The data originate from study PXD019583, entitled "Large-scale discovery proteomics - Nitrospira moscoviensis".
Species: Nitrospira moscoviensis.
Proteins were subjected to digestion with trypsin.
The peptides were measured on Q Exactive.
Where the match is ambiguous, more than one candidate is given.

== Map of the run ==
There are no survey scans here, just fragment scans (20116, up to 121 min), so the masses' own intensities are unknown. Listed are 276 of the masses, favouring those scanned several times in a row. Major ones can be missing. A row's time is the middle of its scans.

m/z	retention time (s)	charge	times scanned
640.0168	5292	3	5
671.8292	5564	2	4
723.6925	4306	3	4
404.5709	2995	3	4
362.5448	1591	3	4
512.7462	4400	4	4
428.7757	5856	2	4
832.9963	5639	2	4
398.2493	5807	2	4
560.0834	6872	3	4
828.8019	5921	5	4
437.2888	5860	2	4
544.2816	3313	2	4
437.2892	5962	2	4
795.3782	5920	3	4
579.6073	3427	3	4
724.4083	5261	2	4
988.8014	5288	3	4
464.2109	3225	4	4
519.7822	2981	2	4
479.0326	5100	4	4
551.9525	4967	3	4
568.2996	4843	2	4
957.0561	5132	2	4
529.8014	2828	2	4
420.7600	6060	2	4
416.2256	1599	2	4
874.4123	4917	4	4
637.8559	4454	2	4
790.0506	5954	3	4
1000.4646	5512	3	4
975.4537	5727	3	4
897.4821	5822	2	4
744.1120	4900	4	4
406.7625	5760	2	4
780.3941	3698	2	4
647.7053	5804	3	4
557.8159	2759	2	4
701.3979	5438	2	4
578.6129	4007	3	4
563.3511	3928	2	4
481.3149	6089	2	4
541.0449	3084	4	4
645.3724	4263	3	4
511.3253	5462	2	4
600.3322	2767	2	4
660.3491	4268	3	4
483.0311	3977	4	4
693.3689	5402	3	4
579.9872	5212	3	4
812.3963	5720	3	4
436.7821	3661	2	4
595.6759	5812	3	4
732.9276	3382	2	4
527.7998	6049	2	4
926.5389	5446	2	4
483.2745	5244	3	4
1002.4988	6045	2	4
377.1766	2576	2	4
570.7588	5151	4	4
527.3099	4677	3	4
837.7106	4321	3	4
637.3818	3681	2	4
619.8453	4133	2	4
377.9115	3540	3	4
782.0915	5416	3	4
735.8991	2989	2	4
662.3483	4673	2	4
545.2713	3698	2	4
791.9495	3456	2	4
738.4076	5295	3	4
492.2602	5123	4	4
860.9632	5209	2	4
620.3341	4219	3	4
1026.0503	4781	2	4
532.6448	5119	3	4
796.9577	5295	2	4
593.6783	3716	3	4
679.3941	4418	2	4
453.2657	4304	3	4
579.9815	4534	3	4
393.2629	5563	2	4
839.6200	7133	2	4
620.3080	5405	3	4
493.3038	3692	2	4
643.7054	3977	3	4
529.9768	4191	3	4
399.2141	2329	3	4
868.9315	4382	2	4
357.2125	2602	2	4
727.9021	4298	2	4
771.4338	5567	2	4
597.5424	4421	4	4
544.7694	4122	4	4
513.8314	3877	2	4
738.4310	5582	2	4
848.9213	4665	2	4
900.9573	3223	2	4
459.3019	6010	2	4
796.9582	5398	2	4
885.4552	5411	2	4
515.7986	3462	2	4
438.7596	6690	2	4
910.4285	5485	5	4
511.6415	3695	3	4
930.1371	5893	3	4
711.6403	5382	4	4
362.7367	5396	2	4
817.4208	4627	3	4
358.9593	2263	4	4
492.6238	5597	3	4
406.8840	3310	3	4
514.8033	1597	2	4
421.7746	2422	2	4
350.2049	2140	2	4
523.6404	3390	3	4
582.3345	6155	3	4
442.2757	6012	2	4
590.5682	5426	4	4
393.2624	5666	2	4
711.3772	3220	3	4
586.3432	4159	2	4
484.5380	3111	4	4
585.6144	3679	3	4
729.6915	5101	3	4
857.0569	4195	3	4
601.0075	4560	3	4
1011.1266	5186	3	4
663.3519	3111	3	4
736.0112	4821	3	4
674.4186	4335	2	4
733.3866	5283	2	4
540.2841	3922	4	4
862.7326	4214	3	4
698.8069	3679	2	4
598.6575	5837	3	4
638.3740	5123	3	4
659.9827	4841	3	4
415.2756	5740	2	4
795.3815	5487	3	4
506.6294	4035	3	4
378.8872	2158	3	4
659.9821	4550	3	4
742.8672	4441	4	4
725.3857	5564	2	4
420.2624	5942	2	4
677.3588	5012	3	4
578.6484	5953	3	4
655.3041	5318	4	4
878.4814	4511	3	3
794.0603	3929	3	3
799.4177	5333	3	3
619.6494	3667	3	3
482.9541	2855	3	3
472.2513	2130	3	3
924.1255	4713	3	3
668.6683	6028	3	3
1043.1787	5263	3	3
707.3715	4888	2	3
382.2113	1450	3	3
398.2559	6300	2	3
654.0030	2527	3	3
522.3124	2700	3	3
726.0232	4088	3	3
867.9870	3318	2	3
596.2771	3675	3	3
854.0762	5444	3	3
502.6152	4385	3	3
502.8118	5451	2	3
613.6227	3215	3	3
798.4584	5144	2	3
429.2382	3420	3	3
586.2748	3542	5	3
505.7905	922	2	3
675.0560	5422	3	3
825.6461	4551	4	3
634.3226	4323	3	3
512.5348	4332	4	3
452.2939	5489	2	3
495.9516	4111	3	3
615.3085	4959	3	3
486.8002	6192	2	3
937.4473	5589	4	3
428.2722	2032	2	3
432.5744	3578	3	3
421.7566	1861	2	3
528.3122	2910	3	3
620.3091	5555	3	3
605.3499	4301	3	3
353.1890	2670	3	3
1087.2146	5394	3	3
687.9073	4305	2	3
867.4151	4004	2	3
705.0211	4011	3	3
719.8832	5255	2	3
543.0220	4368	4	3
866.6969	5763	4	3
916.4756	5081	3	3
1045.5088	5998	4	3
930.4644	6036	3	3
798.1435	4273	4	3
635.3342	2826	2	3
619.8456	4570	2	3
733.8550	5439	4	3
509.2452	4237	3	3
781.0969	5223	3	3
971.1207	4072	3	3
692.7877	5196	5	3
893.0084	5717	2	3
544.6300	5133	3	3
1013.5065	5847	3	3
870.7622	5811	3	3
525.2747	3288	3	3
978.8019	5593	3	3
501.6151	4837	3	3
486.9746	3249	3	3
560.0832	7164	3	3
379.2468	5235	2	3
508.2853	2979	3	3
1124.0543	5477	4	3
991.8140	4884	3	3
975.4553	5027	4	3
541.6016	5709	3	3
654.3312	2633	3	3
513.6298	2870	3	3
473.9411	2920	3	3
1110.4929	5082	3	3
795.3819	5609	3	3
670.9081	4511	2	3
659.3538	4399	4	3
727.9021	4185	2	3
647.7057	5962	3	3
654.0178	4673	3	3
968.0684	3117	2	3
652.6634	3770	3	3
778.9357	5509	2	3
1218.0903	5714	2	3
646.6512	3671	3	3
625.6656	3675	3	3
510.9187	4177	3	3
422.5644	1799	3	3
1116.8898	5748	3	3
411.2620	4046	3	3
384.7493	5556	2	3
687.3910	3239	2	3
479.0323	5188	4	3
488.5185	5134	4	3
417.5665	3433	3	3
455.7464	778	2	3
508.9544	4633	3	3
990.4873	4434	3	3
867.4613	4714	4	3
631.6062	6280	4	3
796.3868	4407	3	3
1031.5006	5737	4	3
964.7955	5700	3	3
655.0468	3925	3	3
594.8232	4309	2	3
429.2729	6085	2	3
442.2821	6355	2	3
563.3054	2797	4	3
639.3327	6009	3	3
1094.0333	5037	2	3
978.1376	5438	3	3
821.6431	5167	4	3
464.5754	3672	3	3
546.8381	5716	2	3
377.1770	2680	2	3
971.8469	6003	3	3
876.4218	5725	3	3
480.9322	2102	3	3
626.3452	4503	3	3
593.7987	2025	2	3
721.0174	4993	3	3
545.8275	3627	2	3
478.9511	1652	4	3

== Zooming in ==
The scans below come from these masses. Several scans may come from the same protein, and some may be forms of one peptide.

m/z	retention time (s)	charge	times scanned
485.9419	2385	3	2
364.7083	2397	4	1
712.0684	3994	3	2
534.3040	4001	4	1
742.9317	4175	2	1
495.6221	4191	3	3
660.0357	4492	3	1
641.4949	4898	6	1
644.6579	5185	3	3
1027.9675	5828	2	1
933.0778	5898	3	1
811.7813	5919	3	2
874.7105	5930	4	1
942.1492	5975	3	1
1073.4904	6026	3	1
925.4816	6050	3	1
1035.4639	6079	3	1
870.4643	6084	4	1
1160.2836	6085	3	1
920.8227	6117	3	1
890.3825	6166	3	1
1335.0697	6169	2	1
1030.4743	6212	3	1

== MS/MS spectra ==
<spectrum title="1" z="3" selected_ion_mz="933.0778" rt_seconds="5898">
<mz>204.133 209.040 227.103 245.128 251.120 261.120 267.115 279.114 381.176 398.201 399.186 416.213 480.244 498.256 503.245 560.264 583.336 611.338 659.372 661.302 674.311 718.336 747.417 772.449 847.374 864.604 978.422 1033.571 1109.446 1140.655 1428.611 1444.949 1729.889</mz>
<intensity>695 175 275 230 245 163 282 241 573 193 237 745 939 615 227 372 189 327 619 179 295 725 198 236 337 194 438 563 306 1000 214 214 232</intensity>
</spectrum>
Proposed peptide: KYVTAWMDSMGTGIFMMEGTGSPDGK (confidence 90%)
Annotated peaks:
204.133  y(2)
398.201  y(4)-18
399.186  y(4)-17
416.213  y(4)
503.245  y(5)
560.264  y(6)
661.302  y(7)
718.336  y(8)
847.374  y(9)
978.422  y(10)
1109.446  y(11)
1428.611  b(13)

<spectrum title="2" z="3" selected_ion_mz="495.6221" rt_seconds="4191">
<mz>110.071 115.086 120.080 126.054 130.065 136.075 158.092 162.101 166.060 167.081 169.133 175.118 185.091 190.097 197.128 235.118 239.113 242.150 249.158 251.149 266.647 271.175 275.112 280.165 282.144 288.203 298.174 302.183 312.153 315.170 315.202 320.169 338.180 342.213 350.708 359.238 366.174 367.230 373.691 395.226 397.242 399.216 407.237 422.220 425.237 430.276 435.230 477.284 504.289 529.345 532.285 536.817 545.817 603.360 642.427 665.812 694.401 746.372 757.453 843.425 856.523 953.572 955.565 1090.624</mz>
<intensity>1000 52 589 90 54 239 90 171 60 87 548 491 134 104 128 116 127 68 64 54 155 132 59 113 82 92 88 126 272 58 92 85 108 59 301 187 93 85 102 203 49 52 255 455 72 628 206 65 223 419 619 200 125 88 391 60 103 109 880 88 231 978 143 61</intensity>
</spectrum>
Proposed peptide: PPSIHPVDLVAALR (confidence 95%)
Annotated peaks:
110.071  imm H
158.092  y(1)-17
167.081  internal PS-18
169.133  internal PV-28
175.118  y(1)
185.091  internal PS
197.128  internal PV
235.118  internal HP
242.150  internal VAA
251.149  internal IH
266.647  b(5)^2
271.175  y(2)-17
280.165  internal PSI-18
282.144  b(3)
288.203  y(2)
298.174  internal PSI
312.153  internal PVD
315.170  b(6)^2
320.169  internal SIH-18
338.180  internal SIH
342.213  y(3)-17
359.238  y(3)
367.230  a(4)
395.226  b(4)
422.220  b(8)^2
425.237  internal PVDL
430.276  y(4)
435.230  internal PSIH
477.284  y(9)^2
504.289  a(5)
529.345  y(5)
532.285  b(5)
536.817  y(10)-18^2
545.817  y(10)^2
642.427  y(6)
694.401  y(13)^2
757.453  y(7)
843.425  b(8)
856.523  y(8)
953.572  y(9)
1090.624  y(10)

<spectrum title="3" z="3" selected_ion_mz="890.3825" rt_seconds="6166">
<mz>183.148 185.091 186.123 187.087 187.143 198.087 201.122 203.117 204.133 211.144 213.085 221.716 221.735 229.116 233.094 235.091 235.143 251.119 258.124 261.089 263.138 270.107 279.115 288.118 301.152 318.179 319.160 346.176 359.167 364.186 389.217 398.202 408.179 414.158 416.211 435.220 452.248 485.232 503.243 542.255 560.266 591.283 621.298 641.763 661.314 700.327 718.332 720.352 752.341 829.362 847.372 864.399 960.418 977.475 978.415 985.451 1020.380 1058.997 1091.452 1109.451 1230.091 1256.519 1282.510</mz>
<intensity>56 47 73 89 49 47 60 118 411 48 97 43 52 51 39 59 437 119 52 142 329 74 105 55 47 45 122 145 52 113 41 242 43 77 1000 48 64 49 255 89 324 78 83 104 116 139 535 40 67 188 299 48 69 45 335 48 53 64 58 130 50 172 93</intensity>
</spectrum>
Against scan 1, this peptide measures about 128.09 Da lighter. Shared peaks include that scan's y(4), y(5), y(6), y(7), y(8), y(9), y(10) and y(11).
Proposed peptide: YVTAWMDSMGTGIFMMEGTGSPDGK (confidence 99%)
Annotated peaks:
185.091  internal SP
186.123  y(2)-18
201.122  internal VT
204.133  y(2)
213.085  internal PD
233.094  internal ME-28
235.143  a(2)
251.119  internal FM-28
258.124  internal AW
261.089  internal ME
263.138  b(2)
270.107  internal PDG
279.115  internal FM
288.118  internal EGT
301.152  y(3)-18
318.179  internal GIF
319.160  y(3)
346.176  b(3)-18
359.167  internal TAW
364.186  b(3)
398.202  y(4)-18
416.211  y(4)
435.220  b(4)
485.232  y(5)-18
503.243  y(5)
542.255  y(6)-18
560.266  y(6)
621.298  b(5)
661.314  y(7)
700.327  y(8)-18
718.332  y(8)
752.341  b(6)
829.362  y(9)-18
847.372  y(9)
978.415  y(10)
1091.452  y(11)-18
1109.451  y(11)
1256.519  y(12)
1282.510  b(12)-18

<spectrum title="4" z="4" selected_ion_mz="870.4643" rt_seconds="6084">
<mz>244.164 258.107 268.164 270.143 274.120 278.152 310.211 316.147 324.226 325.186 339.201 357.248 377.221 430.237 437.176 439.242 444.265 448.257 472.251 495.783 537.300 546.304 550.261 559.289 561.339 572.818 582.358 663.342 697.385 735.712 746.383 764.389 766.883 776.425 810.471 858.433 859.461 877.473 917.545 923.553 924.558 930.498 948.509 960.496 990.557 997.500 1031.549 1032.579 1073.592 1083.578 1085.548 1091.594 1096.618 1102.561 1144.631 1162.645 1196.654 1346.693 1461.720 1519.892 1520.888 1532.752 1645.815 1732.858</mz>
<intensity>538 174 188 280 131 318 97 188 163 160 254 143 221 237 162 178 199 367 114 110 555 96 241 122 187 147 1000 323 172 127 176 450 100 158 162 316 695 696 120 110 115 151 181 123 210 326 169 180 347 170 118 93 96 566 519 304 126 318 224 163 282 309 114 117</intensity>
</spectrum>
Proposed peptide: TIPHSDILLTAIPIGGFSLADGGEADDKIIAVMK (confidence 99%)
Annotated peaks:
258.107  internal GEA
268.164  internal PIG
278.152  y(2)
316.147  internal SDI
324.226  internal IPI
325.186  internal PIGG
377.221  y(3)
430.237  b(8)-18^2
437.176  internal PHSD
439.242  b(8)^2
448.257  y(4)
472.251  internal PIGGF
495.783  b(9)^2
537.300  b(10)-18^2
546.304  b(10)^2
550.261  internal PHSDI
559.289  internal PIGGFS
561.339  y(5)
572.818  b(11)-18^2
663.342  internal PHSDIL
746.383  b(7)-18
764.389  b(7)
766.883  y(15)^2
858.433  y(17)-17^2
859.461  b(8)-18
877.473  b(8)
917.545  y(8)
990.557  b(9)
997.500  y(20)^2
1032.579  y(9)
1073.592  b(10)-18
1091.594  b(10)
1102.561  y(22)^2
1144.631  b(11)-18
1162.645  b(11)
1346.693  y(13)
1461.720  y(14)
1532.752  y(15)
1732.858  y(17)

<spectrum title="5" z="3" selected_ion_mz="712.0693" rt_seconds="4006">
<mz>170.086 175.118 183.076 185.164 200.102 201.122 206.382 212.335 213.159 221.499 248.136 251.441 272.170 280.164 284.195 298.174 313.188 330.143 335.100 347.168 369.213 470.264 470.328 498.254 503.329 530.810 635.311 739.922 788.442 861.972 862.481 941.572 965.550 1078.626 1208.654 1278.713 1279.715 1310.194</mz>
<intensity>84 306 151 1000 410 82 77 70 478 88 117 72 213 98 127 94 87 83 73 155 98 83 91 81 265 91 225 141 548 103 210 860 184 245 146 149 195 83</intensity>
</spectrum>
Proposed peptide: VIAQFPSIAEHPLIDTVKR (confidence 99%)
Annotated peaks:
175.118  y(1)
185.164  a(2)
200.102  internal AQ
201.122  internal SI
213.159  b(2)
280.164  internal PSI-18
284.195  b(3)
298.174  internal PSI
313.188  internal IAQ
347.168  internal AQF
369.213  internal PSIA
498.254  internal PSIAE
503.329  y(4)
530.810  y(9)-18^2
635.311  internal PSIAEH
739.922  y(13)^2
788.442  y(14)^2
861.972  y(15)^2
862.481  y(15)^2 13C
941.572  y(8)
1078.626  y(9)
1278.713  y(11)
1279.715  y(11) 13C

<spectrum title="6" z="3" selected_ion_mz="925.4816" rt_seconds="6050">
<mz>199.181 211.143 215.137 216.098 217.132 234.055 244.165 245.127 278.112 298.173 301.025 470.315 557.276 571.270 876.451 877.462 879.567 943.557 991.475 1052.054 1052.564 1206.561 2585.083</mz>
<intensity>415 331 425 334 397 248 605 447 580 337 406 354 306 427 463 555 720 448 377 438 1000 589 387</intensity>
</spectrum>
Proposed peptide: GLTGHPEAIDSQFTITYPM(ox)VLNLLK (confidence 60%)
Annotated peaks:
244.165  y(4)^2
876.451  b(9)
943.557  y(8)
991.475  b(10)
1206.561  b(12)

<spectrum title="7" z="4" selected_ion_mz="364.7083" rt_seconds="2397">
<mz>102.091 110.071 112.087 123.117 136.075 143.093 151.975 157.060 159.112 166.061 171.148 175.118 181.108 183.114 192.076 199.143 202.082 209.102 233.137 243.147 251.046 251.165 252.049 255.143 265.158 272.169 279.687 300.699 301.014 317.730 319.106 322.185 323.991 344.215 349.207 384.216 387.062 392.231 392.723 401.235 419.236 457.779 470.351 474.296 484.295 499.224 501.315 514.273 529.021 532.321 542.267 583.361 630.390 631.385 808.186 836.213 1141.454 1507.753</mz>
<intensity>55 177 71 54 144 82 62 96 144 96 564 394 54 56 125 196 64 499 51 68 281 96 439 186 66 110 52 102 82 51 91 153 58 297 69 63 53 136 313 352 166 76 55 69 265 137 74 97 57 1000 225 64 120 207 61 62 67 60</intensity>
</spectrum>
Proposed peptide: AHLYGLNSVGLRR (confidence 99%)
Annotated peaks:
110.071  imm H
112.087  imm R-17
136.075  imm Y
175.118  y(1)
181.108  a(2)
209.102  b(2)
251.165  y(4)^2
300.699  y(5)^2
322.185  b(3)
344.215  y(6)^2
392.231  y(7)-18^2
392.723  y(7)-17^2
401.235  y(7)^2
457.779  y(8)^2
484.295  y(4)-17
514.273  a(5)
542.267  b(5)
583.361  y(5)-17

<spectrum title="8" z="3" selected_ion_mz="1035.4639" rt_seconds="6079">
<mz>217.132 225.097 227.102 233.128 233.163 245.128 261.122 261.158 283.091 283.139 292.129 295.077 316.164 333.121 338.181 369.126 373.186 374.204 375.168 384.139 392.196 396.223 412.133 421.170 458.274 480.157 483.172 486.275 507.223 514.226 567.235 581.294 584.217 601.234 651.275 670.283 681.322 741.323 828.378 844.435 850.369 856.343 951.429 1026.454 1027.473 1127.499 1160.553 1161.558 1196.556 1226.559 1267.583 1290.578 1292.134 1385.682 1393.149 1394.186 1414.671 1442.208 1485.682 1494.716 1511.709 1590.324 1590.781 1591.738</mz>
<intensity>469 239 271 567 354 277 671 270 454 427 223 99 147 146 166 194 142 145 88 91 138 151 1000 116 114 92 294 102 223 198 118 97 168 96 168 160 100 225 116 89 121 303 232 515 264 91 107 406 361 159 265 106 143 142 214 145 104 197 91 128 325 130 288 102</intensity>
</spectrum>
Proposed peptide: FLYQEFTGQM(ox)M(ox)GQPFAGIGIDAYDNMK (confidence 99%)
Annotated peaks:
233.163  a(2)
261.122  y(2)-17
261.158  b(2)
283.139  internal GQP
316.164  internal PFA
333.121  internal GQM(ox)
373.186  internal QPF
375.168  y(3)-17
392.196  y(3)
396.223  a(3)
421.170  internal YQE
480.157  internal GQM(ox)M(ox)
507.223  y(4)
670.283  y(5)
681.322  b(5)
741.323  y(6)
828.378  b(6)
856.343  y(7)
951.429  y(8)-18
1026.454  y(9)
1196.556  y(11)
1267.583  y(12)
1414.671  y(13)
1494.716  y(14)-17
1511.709  y(14)

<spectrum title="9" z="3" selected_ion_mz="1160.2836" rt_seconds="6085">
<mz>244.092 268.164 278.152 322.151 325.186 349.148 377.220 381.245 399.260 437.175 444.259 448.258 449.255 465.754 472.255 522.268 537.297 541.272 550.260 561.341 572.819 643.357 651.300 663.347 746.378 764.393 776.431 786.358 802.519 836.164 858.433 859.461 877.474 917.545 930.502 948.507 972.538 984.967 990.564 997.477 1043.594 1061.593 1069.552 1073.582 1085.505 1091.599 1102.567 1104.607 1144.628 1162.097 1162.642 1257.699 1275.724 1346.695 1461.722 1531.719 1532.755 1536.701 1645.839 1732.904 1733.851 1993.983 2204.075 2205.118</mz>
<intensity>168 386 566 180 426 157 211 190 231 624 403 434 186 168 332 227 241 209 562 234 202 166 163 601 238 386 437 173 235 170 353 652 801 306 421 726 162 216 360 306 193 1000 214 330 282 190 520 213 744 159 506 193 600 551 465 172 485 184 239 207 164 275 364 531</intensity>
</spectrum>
The same neutral mass as scan 4, in a different charge state and at about the same time. Recurring here: that scan's y(3), y(4), y(5), y(8), y(13), y(14), y(15) and y(22)^2.
Proposed peptide: TIPHSDILLTAIPIGGFSLADGGEADDKIIAVMK (confidence 99%)
Annotated peaks:
244.092  internal ADG
268.164  internal PIG
278.152  y(2)
322.151  internal PHS
325.186  internal PIGG
349.148  internal GGFS
377.220  y(3)
381.245  internal IPIG
399.260  internal LLTA
437.175  internal PHSD
448.258  y(4)
472.255  internal PIGGF
537.297  b(10)-18^2
550.260  internal PHSDI
561.341  y(5)
572.819  b(11)-18^2
651.300  b(6)
663.347  internal PHSDIL
746.378  b(7)-18
764.393  b(7)
802.519  y(7)
858.433  y(17)-17^2
859.461  b(8)-18
877.474  b(8)
917.545  y(8)
972.538  b(9)-18
990.564  b(9)
1091.599  b(10)
1102.567  y(22)^2
1144.628  b(11)-18
1162.642  b(11)
1275.724  b(12)
1346.695  y(13)
1461.722  y(14)
1532.755  y(15)
1645.839  y(16)
1993.983  y(20)

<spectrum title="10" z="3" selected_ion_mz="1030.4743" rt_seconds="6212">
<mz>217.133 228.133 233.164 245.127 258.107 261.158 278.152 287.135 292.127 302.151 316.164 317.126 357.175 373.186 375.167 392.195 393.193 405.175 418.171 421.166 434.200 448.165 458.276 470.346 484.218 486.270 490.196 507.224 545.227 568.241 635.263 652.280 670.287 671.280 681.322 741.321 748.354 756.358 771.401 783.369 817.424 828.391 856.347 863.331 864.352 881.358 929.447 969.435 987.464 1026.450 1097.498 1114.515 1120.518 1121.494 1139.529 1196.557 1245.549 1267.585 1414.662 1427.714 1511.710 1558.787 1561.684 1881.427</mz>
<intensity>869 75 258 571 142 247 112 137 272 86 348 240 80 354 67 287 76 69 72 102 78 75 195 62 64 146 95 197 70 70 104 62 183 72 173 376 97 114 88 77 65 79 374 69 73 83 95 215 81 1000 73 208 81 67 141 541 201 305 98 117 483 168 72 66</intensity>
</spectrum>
Proposed peptide: FLYQEFTGQMM(ox)GQPFAGIGIDAYDNMK selected as M+1 (confidence 80%); alternatively FLYQEFTGQM(ox)MGQPFAGIGIDAYDNMK selected as M+1 (confidence 5%)
These differ only in where the modification sits.
Annotated peaks for the leading candidate:
217.133  internal PF-28
228.133  internal GIG
233.164  a(2)
245.127  internal PF
258.107  internal QE
261.158  b(2)
278.152  y(2)
287.135  internal TGQ
292.127  internal YQ
316.164  internal PFA
317.126  internal GQM
357.175  internal GIDA
373.186  internal QPF
375.167  y(3)-17
392.195  y(3)
405.175  internal QEF
418.171  internal TGQM
434.200  internal FTGQ
486.270  internal PFAGI
490.196  y(4)-17
507.224  y(4)
568.241  internal YQEF
652.280  y(5)-18
670.287  y(5)
681.322  b(5)
741.321  y(6)
756.358  y(14)^2
828.391  b(6)
856.347  y(7)
929.447  b(7)
969.435  y(8)
1026.450  y(9)
1097.498  b(9)-17
1114.515  b(9)
1139.529  y(10)
1196.557  y(11)
1245.549  b(10)
1267.585  y(12)
1414.662  y(13)
1511.710  y(14)

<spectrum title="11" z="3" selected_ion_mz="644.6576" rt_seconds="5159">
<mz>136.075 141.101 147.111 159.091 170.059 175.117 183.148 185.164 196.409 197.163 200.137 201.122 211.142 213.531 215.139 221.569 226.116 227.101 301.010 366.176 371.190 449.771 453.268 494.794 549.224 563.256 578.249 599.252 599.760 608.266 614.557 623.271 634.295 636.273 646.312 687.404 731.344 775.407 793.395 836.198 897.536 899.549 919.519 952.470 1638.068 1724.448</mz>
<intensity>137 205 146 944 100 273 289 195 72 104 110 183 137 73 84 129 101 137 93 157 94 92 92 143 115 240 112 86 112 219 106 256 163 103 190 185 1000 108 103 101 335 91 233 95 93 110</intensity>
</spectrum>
Proposed peptide: AKFPELESLWPAGMAER (confidence 90%)
Annotated peaks:
159.091  imm W
175.117  y(1)
200.137  b(2)
226.116  internal PAG
366.176  y(7)^2
563.256  y(5)
634.295  y(6)
731.344  y(7)

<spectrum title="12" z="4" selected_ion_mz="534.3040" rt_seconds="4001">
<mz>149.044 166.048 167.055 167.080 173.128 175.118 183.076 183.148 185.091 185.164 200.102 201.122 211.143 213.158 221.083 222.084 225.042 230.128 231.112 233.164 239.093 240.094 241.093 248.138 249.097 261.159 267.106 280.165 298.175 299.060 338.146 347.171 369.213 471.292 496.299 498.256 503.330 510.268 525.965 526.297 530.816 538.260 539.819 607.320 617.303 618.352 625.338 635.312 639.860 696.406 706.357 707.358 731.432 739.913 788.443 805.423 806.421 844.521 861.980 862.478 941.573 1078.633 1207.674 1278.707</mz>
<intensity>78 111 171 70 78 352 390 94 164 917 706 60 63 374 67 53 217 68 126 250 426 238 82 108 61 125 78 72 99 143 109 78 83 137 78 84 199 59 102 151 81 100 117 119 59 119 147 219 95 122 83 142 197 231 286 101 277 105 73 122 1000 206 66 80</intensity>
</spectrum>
Same neutral mass as scan 5, in a different charge state and at about the same time. The peaks in common include scan 5's y(1), y(4), y(8), y(9), y(11), y(13)^2, y(14)^2 and y(15)^2.
Proposed peptide: VIAQFPSIAEHPLIDTVKR (confidence 99%)
Annotated peaks:
167.080  internal PS-18
173.128  internal SI-28
175.118  y(1)
183.148  internal PL-28
185.091  internal PS
185.164  a(2)
200.102  internal AQ
201.122  internal SI
211.143  internal PL
213.158  b(2)
249.097  internal EH-18
267.106  internal EH
280.165  internal PSI-18
298.175  internal PSI
338.146  internal AEH
347.171  internal AQF
369.213  internal PSIA
471.292  y(8)^2
498.256  internal PSIAE
503.330  y(4)
525.965  y(14)^3
526.297  y(14)^3 13C
530.816  y(9)-18^2
539.819  y(9)^2
618.352  y(5)
635.312  internal PSIAEH
639.860  y(11)^2
696.406  y(12)^2
731.432  y(6)
739.913  y(13)^2
788.443  y(14)^2
844.521  y(7)
861.980  y(15)^2
862.478  y(15)^2 13C
941.573  y(8)
1078.633  y(9)
1207.674  y(10)
1278.707  y(11)

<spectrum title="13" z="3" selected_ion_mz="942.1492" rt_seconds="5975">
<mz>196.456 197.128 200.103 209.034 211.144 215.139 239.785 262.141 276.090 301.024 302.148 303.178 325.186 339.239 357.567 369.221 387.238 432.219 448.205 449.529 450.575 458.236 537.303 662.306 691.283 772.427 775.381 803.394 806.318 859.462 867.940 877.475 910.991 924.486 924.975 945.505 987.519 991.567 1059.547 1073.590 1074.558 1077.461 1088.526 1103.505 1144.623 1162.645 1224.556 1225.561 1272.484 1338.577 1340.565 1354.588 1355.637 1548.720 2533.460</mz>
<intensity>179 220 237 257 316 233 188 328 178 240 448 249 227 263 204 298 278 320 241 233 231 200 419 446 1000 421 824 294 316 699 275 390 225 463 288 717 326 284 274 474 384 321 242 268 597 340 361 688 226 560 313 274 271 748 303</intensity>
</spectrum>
Proposed peptide: TIPHSDILLTAIPIGGFSLADGGEADDK selected as M+1 (confidence 90%)
Annotated peaks:
197.128  b(2)-18
215.139  b(2)
262.141  y(2)
325.186  internal PIGG
448.205  y(4)
537.303  b(10)-18^2
691.283  y(7)
806.318  y(8)
859.462  b(8)-18
877.475  b(8)
1073.590  b(10)-18
1077.461  y(11)
1144.623  b(11)-18
1162.645  b(11)
1224.556  y(12)
1225.561  y(12) 13C
1338.577  y(14)
1548.720  y(16)

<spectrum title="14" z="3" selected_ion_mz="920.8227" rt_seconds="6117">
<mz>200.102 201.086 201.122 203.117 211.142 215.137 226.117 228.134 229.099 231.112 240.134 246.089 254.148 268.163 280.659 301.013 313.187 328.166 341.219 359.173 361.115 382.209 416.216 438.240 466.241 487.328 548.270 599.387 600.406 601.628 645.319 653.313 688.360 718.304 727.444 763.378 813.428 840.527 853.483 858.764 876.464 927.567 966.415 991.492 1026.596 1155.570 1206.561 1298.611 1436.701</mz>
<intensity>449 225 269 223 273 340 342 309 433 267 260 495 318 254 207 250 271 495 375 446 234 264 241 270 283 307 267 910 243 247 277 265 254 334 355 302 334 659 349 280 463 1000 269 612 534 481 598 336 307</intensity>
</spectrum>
Proposed peptide: GLTGHPEAIDSQFTITYPMVLNLLK selected as M+2 (confidence 90%)
Annotated peaks:
254.148  b(3)-18
341.219  internal LNL
466.241  b(5)
487.328  y(4)
600.406  y(5)
763.378  b(8)
876.464  b(9)
927.567  y(8)
991.492  b(10)
1206.561  b(12)
1436.701  b(14)-18

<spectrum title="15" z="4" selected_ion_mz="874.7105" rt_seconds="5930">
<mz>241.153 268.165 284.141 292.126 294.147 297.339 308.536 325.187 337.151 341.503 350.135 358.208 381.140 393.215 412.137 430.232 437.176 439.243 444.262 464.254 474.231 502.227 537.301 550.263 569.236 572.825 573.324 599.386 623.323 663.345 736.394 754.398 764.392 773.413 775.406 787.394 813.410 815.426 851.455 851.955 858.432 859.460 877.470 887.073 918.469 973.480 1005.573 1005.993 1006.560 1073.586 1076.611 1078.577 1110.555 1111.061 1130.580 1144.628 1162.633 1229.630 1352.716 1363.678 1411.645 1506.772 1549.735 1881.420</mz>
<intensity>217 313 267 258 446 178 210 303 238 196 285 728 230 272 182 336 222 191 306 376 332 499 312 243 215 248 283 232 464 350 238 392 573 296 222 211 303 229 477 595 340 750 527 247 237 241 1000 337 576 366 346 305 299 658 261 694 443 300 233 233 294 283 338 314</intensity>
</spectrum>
Proposed peptide: TIPHSDILLTAIPIGGFSLADGGEADDKIIAVM(ox)K selected as M+1 (confidence 60%)
Annotated peaks:
268.165  internal PIG
292.126  internal GFS
294.147  y(2)
325.187  internal PIGG
393.215  y(3)
430.232  b(8)-18^2
437.176  internal PHSD
439.243  b(8)^2
464.254  y(4)
537.301  b(10)-18^2
550.263  internal PHSDI
572.825  b(11)-18^2
573.324  b(11)-18^2 13C
663.345  internal PHSDIL
736.394  a(7)
764.392  b(7)
859.460  b(8)-18
877.470  b(8)
1073.586  b(10)-18
1110.555  y(22)^2
1111.061  y(22)^2 13C
1144.628  b(11)-18
1162.633  b(11)

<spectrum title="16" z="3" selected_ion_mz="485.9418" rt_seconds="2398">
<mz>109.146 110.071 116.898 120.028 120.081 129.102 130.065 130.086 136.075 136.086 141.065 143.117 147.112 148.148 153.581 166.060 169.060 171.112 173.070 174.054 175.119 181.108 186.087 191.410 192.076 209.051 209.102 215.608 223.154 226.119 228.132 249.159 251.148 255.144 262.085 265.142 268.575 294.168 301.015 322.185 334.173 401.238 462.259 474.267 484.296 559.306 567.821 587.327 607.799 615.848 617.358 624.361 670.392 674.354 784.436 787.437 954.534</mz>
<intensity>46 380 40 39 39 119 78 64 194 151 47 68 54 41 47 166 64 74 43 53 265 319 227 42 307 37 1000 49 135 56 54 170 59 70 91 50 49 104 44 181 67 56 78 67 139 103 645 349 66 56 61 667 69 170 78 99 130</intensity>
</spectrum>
The same neutral mass as scan 7, at another charge and at about the same time. Shared peaks include scan 7's b(2), b(3), y(1) and y(7)^2.
Proposed peptide: AHLYGLNSVGLRR (confidence 90%)
Annotated peaks:
110.071  imm H
136.075  imm Y
143.117  internal GL-28
171.112  internal GL
175.119  y(1)
181.108  a(2)
209.102  b(2)
223.154  internal HL-28
228.132  internal LN
251.148  internal HL
322.185  b(3)
334.173  internal LYG
401.238  y(7)^2
484.296  y(4)-17
559.306  y(10)-17^2
567.821  y(10)^2
615.848  y(11)-17^2
624.361  y(11)^2
670.392  y(6)-17
784.436  y(7)-17
954.534  y(9)-17

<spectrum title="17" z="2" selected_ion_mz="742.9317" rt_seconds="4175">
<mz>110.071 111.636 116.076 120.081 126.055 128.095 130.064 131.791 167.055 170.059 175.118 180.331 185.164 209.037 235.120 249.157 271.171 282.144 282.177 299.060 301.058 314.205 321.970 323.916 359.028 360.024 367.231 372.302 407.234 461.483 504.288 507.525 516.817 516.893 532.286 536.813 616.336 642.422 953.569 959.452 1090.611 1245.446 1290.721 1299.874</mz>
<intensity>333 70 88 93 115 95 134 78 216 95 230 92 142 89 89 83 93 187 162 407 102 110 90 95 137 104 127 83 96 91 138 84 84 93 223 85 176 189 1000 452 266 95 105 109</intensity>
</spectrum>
Same neutral mass as scan 2, at another charge and at about the same time. Recurring here: that scan's b(3), b(5), y(1), y(6), y(9) and y(10).
Proposed peptide: PPSIHPVDLVAALR (confidence 90%)
Annotated peaks:
110.071  imm H
175.118  y(1)
271.171  y(2)-17
282.144  b(3)
504.288  a(5)
532.286  b(5)
536.813  y(10)-18^2
642.422  y(6)
953.569  y(9)
1090.611  y(10)
1290.721  y(12)

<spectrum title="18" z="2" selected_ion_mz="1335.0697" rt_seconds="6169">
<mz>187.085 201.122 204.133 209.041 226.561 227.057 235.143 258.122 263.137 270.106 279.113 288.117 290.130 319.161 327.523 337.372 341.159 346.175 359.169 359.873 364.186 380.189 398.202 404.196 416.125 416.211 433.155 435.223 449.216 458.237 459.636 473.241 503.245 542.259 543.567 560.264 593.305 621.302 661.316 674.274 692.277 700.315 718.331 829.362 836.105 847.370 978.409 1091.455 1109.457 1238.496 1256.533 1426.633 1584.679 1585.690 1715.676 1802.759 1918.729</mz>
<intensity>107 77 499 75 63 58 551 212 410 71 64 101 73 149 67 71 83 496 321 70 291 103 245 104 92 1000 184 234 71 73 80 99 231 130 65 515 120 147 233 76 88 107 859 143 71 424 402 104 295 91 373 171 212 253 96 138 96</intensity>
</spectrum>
Same neutral mass as scan 3, at another charge and at about the same time. Shared peaks include that scan's y(5), y(6), y(7), y(8), y(9), y(10), y(11) and y(12).
Proposed peptide: YVTAWMDSMGTGIFMMEGTGSPDGK (confidence 99%)
Annotated peaks:
201.122  internal VT
204.133  y(2)
235.143  a(2)
258.122  internal AW
263.137  b(2)
270.106  internal PDG
279.113  internal FM
288.117  internal EGT
319.161  y(3)
341.159  internal TAW-18
346.175  b(3)-18
359.169  internal TAW
364.186  b(3)
398.202  y(4)-18
416.211  y(4)
433.155  internal WMD
435.223  b(4)
458.237  internal VTAW
503.245  y(5)
542.259  y(6)-18
560.264  y(6)
593.305  a(5)
621.302  b(5)
661.316  y(7)
700.315  y(8)-18
718.331  y(8)
829.362  y(9)-18
847.370  y(9)
978.409  y(10)
1091.455  y(11)-18
1109.457  y(11)
1238.496  y(12)-18
1256.533  y(12)
1426.633  y(14)
1584.679  y(16)
1585.690  y(16) 13C
1802.759  y(18)

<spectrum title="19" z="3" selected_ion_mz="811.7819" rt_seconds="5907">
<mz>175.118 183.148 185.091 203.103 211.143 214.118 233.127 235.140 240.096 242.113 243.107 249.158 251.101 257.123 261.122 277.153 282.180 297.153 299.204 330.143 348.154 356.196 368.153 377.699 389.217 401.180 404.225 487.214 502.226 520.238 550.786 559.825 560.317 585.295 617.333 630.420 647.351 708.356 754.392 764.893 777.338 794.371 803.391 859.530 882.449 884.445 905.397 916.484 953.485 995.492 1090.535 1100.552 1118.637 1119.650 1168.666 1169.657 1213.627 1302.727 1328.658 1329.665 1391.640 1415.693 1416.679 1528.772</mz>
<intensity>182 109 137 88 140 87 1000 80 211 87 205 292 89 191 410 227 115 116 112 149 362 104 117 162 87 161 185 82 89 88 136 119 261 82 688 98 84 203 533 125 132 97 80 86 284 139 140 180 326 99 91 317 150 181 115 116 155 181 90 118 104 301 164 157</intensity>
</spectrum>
Proposed peptide: GKDQVGFAIITPSPYIDLGVLTK selected as M+1 (confidence 65%)
Annotated peaks:
559.825  y(10)^2
585.295  b(6)
630.420  y(6)
803.391  b(8)
916.484  b(9)
1118.637  y(10)
1119.650  y(10) 13C
1302.727  y(12)

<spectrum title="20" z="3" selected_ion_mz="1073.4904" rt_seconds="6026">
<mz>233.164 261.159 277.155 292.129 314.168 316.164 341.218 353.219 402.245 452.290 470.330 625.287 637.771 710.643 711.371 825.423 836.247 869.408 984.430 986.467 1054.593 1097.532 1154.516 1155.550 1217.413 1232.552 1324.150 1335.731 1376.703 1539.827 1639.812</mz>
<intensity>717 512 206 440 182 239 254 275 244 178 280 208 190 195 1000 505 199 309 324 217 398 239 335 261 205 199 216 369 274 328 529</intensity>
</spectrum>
Proposed peptide: FLYQ(deam)EFTGQMM(ox)GQPFAGIGIDAYDNMKK selected as M+1 (confidence 45%); alternatively FLYQEFTGQ(deam)MM(ox)GQPFAGIGIDAYDNMKK selected as M+1 (confidence 5%)
Annotated peaks for the leading candidate:
233.164  a(2)
261.159  b(2)
316.164  internal PFA
341.218  internal GIGI
869.408  y(7)
984.430  y(8)
986.467  y(18)^2
1097.532  y(9)
1639.812  y(15)

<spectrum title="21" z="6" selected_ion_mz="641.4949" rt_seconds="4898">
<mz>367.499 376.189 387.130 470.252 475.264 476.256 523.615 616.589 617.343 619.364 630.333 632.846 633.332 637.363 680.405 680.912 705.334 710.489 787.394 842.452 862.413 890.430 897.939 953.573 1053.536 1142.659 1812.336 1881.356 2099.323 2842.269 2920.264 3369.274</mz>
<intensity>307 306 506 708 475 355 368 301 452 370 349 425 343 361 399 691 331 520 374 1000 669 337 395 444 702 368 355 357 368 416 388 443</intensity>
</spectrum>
Proposed peptide: LLSHVSIDGWTELGERNEVHPFASIGGPPQHLGYK selected as M+3 (confidence 55%); alternatively LLSHVSIDGWTELGERN(deam)EVHPFASIGGPPQHLGYK selected as M+2 (confidence 5%)
A deamidated peptide is hard to tell from a heavier isotope of the unmodified one.
Annotated peaks for the leading candidate:
470.252  y(8)^2
523.615  y(15)^3
617.343  y(5)
619.364  b(6)-18
630.333  internal PPQHLG
637.363  b(6)
842.452  y(7)
1053.536  y(10)

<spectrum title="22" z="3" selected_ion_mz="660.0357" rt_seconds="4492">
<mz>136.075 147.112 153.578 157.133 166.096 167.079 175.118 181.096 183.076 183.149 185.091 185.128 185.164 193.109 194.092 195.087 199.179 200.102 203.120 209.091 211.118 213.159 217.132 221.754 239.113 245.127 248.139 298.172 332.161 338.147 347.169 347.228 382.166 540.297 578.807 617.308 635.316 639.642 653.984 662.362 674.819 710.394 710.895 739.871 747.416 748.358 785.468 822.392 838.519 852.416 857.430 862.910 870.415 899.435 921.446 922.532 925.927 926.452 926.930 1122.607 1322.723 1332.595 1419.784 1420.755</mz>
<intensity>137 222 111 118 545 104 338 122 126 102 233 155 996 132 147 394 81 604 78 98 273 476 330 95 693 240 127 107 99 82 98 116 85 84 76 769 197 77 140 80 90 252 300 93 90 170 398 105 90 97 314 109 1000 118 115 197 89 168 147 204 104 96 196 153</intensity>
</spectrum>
Relative to scan 5, the neutral mass is about 156.10 Da lighter. The peaks in common include scan 5's b(2). Moved by the same mass, divided by the ion's charge: scan 5's y(4) to 347.228 (y(3) here), y(8) to 785.468 (y(7) here), y(9) to 922.532 (y(8) here), y(11) to 1122.607 (y(10) here), y(14)^2 to 710.394 (y(13)^2 here).
Proposed peptide: VIAQFPSIAEHPLIDTVK (confidence 90%)
Annotated peaks:
147.112  y(1)
185.164  a(2)
213.159  b(2)
298.172  internal PSI
332.161  internal FPS
347.169  internal AQF
347.228  y(3)
540.297  internal PLIDT
710.394  y(13)^2
710.895  y(13)^2 13C
785.468  y(7)
922.532  y(8)
1122.607  y(10)
1322.723  y(12)
1419.784  y(13)

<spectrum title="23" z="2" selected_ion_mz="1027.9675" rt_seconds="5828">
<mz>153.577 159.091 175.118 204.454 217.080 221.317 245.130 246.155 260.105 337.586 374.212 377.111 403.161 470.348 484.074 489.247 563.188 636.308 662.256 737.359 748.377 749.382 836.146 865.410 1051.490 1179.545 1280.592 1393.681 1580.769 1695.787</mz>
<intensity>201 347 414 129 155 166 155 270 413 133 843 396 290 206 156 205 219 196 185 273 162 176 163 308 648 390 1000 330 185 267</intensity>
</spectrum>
Proposed peptide: VC(cam)TDWITQWQTFDQAR (confidence 99%)
Annotated peaks:
159.091  imm W
175.118  y(1)
217.080  internal TD
246.155  y(2)
260.105  b(2)
374.212  y(3)
377.111  internal C(cam)TD
403.161  internal TDW
563.188  internal C(cam)TDW
636.308  y(5)
662.256  b(5)
737.359  y(6)
865.410  y(7)
1051.490  y(8)
1179.545  y(9)
1280.592  y(10)
1393.681  y(11)

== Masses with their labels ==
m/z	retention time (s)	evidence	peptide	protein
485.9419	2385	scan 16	AHLYGLNSVGLRR	lpxA
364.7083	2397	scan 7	AHLYGLNSVGLRR	lpxA
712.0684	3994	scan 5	VIAQFPSIAEHPLIDTVKR	Putative Helicase (C-terminal) (A0A0K2GCZ6)
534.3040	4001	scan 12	VIAQFPSIAEHPLIDTVKR	Putative Helicase (C-terminal) (A0A0K2GCZ6)
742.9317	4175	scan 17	PPSIHPVDLVAALR	Putative Helicase (C-terminal) (A0A0K2GCZ6)
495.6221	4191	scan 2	PPSIHPVDLVAALR	Putative Helicase (C-terminal) (A0A0K2GCZ6)
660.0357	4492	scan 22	VIAQFPSIAEHPLIDTVK	Putative Helicase (C-terminal) (A0A0K2GCZ6)
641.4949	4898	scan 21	LLSHVSIDGWTELGERNEVHPFASIGGPPQHLGYK selected as M+3 (uncertain)	lpxA, if the peptide is right
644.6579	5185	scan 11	AKFPELESLWPAGMAER	ppa
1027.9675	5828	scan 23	VC(cam)TDWITQWQTFDQAR	Putative Helicase (C-terminal) (A0A0K2GCZ6)
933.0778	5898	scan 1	KYVTAWMDSMGTGIFMMEGTGSPDGK	DUF1579 domain-containing protein (A0A0K2G7H0)
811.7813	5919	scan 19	GKDQVGFAIITPSPYIDLGVLTK selected as M+1 (uncertain)	Putative Helicase (C-terminal) (A0A0K2GCZ6), if the peptide is right
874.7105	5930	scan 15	TIPHSDILLTAIPIGGFSLADGGEADDKIIAVM(ox)K selected as M+1 (uncertain)	ppa, if the peptide is right
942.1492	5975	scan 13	TIPHSDILLTAIPIGGFSLADGGEADDK selected as M+1	ppa
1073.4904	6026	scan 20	FLYQ(deam)EFTGQMM(ox)GQPFAGIGIDAYDNMKK selected as M+1 (only a guess)	DUF1579 domain-containing protein (A0A0K2G7H0), if the peptide is right
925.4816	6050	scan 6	GLTGHPEAIDSQFTITYPM(ox)VLNLLK (uncertain)	Putative Helicase (C-terminal) (A0A0K2GCZ6), if the peptide is right
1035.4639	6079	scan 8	FLYQEFTGQM(ox)M(ox)GQPFAGIGIDAYDNMK	DUF1579 domain-containing protein (A0A0K2G7H0)
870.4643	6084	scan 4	TIPHSDILLTAIPIGGFSLADGGEADDKIIAVMK	ppa
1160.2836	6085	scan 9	TIPHSDILLTAIPIGGFSLADGGEADDKIIAVMK	ppa
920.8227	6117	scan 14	GLTGHPEAIDSQFTITYPMVLNLLK selected as M+2	Putative Helicase (C-terminal) (A0A0K2GCZ6)
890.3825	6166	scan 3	YVTAWMDSMGTGIFMMEGTGSPDGK	DUF1579 domain-containing protein (A0A0K2G7H0)
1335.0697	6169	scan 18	YVTAWMDSMGTGIFMMEGTGSPDGK	DUF1579 domain-containing protein (A0A0K2G7H0)
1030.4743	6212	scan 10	FLYQEFTGQMM(ox)GQPFAGIGIDAYDNMK selected as M+1 (site uncertain)	DUF1579 domain-containing protein (A0A0K2G7H0)

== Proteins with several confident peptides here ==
- Scans 1, 3, 8, 10 and 18: 3 peptides of DUF1579 domain-containing protein (NITMOv2_0449, A0A0K2G7H0). These scans cover residues 91-117 and 119-144 of its 203 residues. Scan 20 may belong here too.
- Scans 2, 5, 12, 14, 17, 22 and 23: 5 peptides of Putative Helicase (C-terminal) (NITMOv2_2415, A0A0K2GCZ6). These scans cover residues 2-15, 61-79, 181-205 and 250-265 of its 619 residues. Scans 6 and 19 may belong here too.
- Scans 4, 9, 11 and 13: 3 peptides of inorganic diphosphatase (ppa, A0A0K2GBL8). These scans cover residues 115-148 and 212-228 of its 228 residues. Scan 15 may belong here too.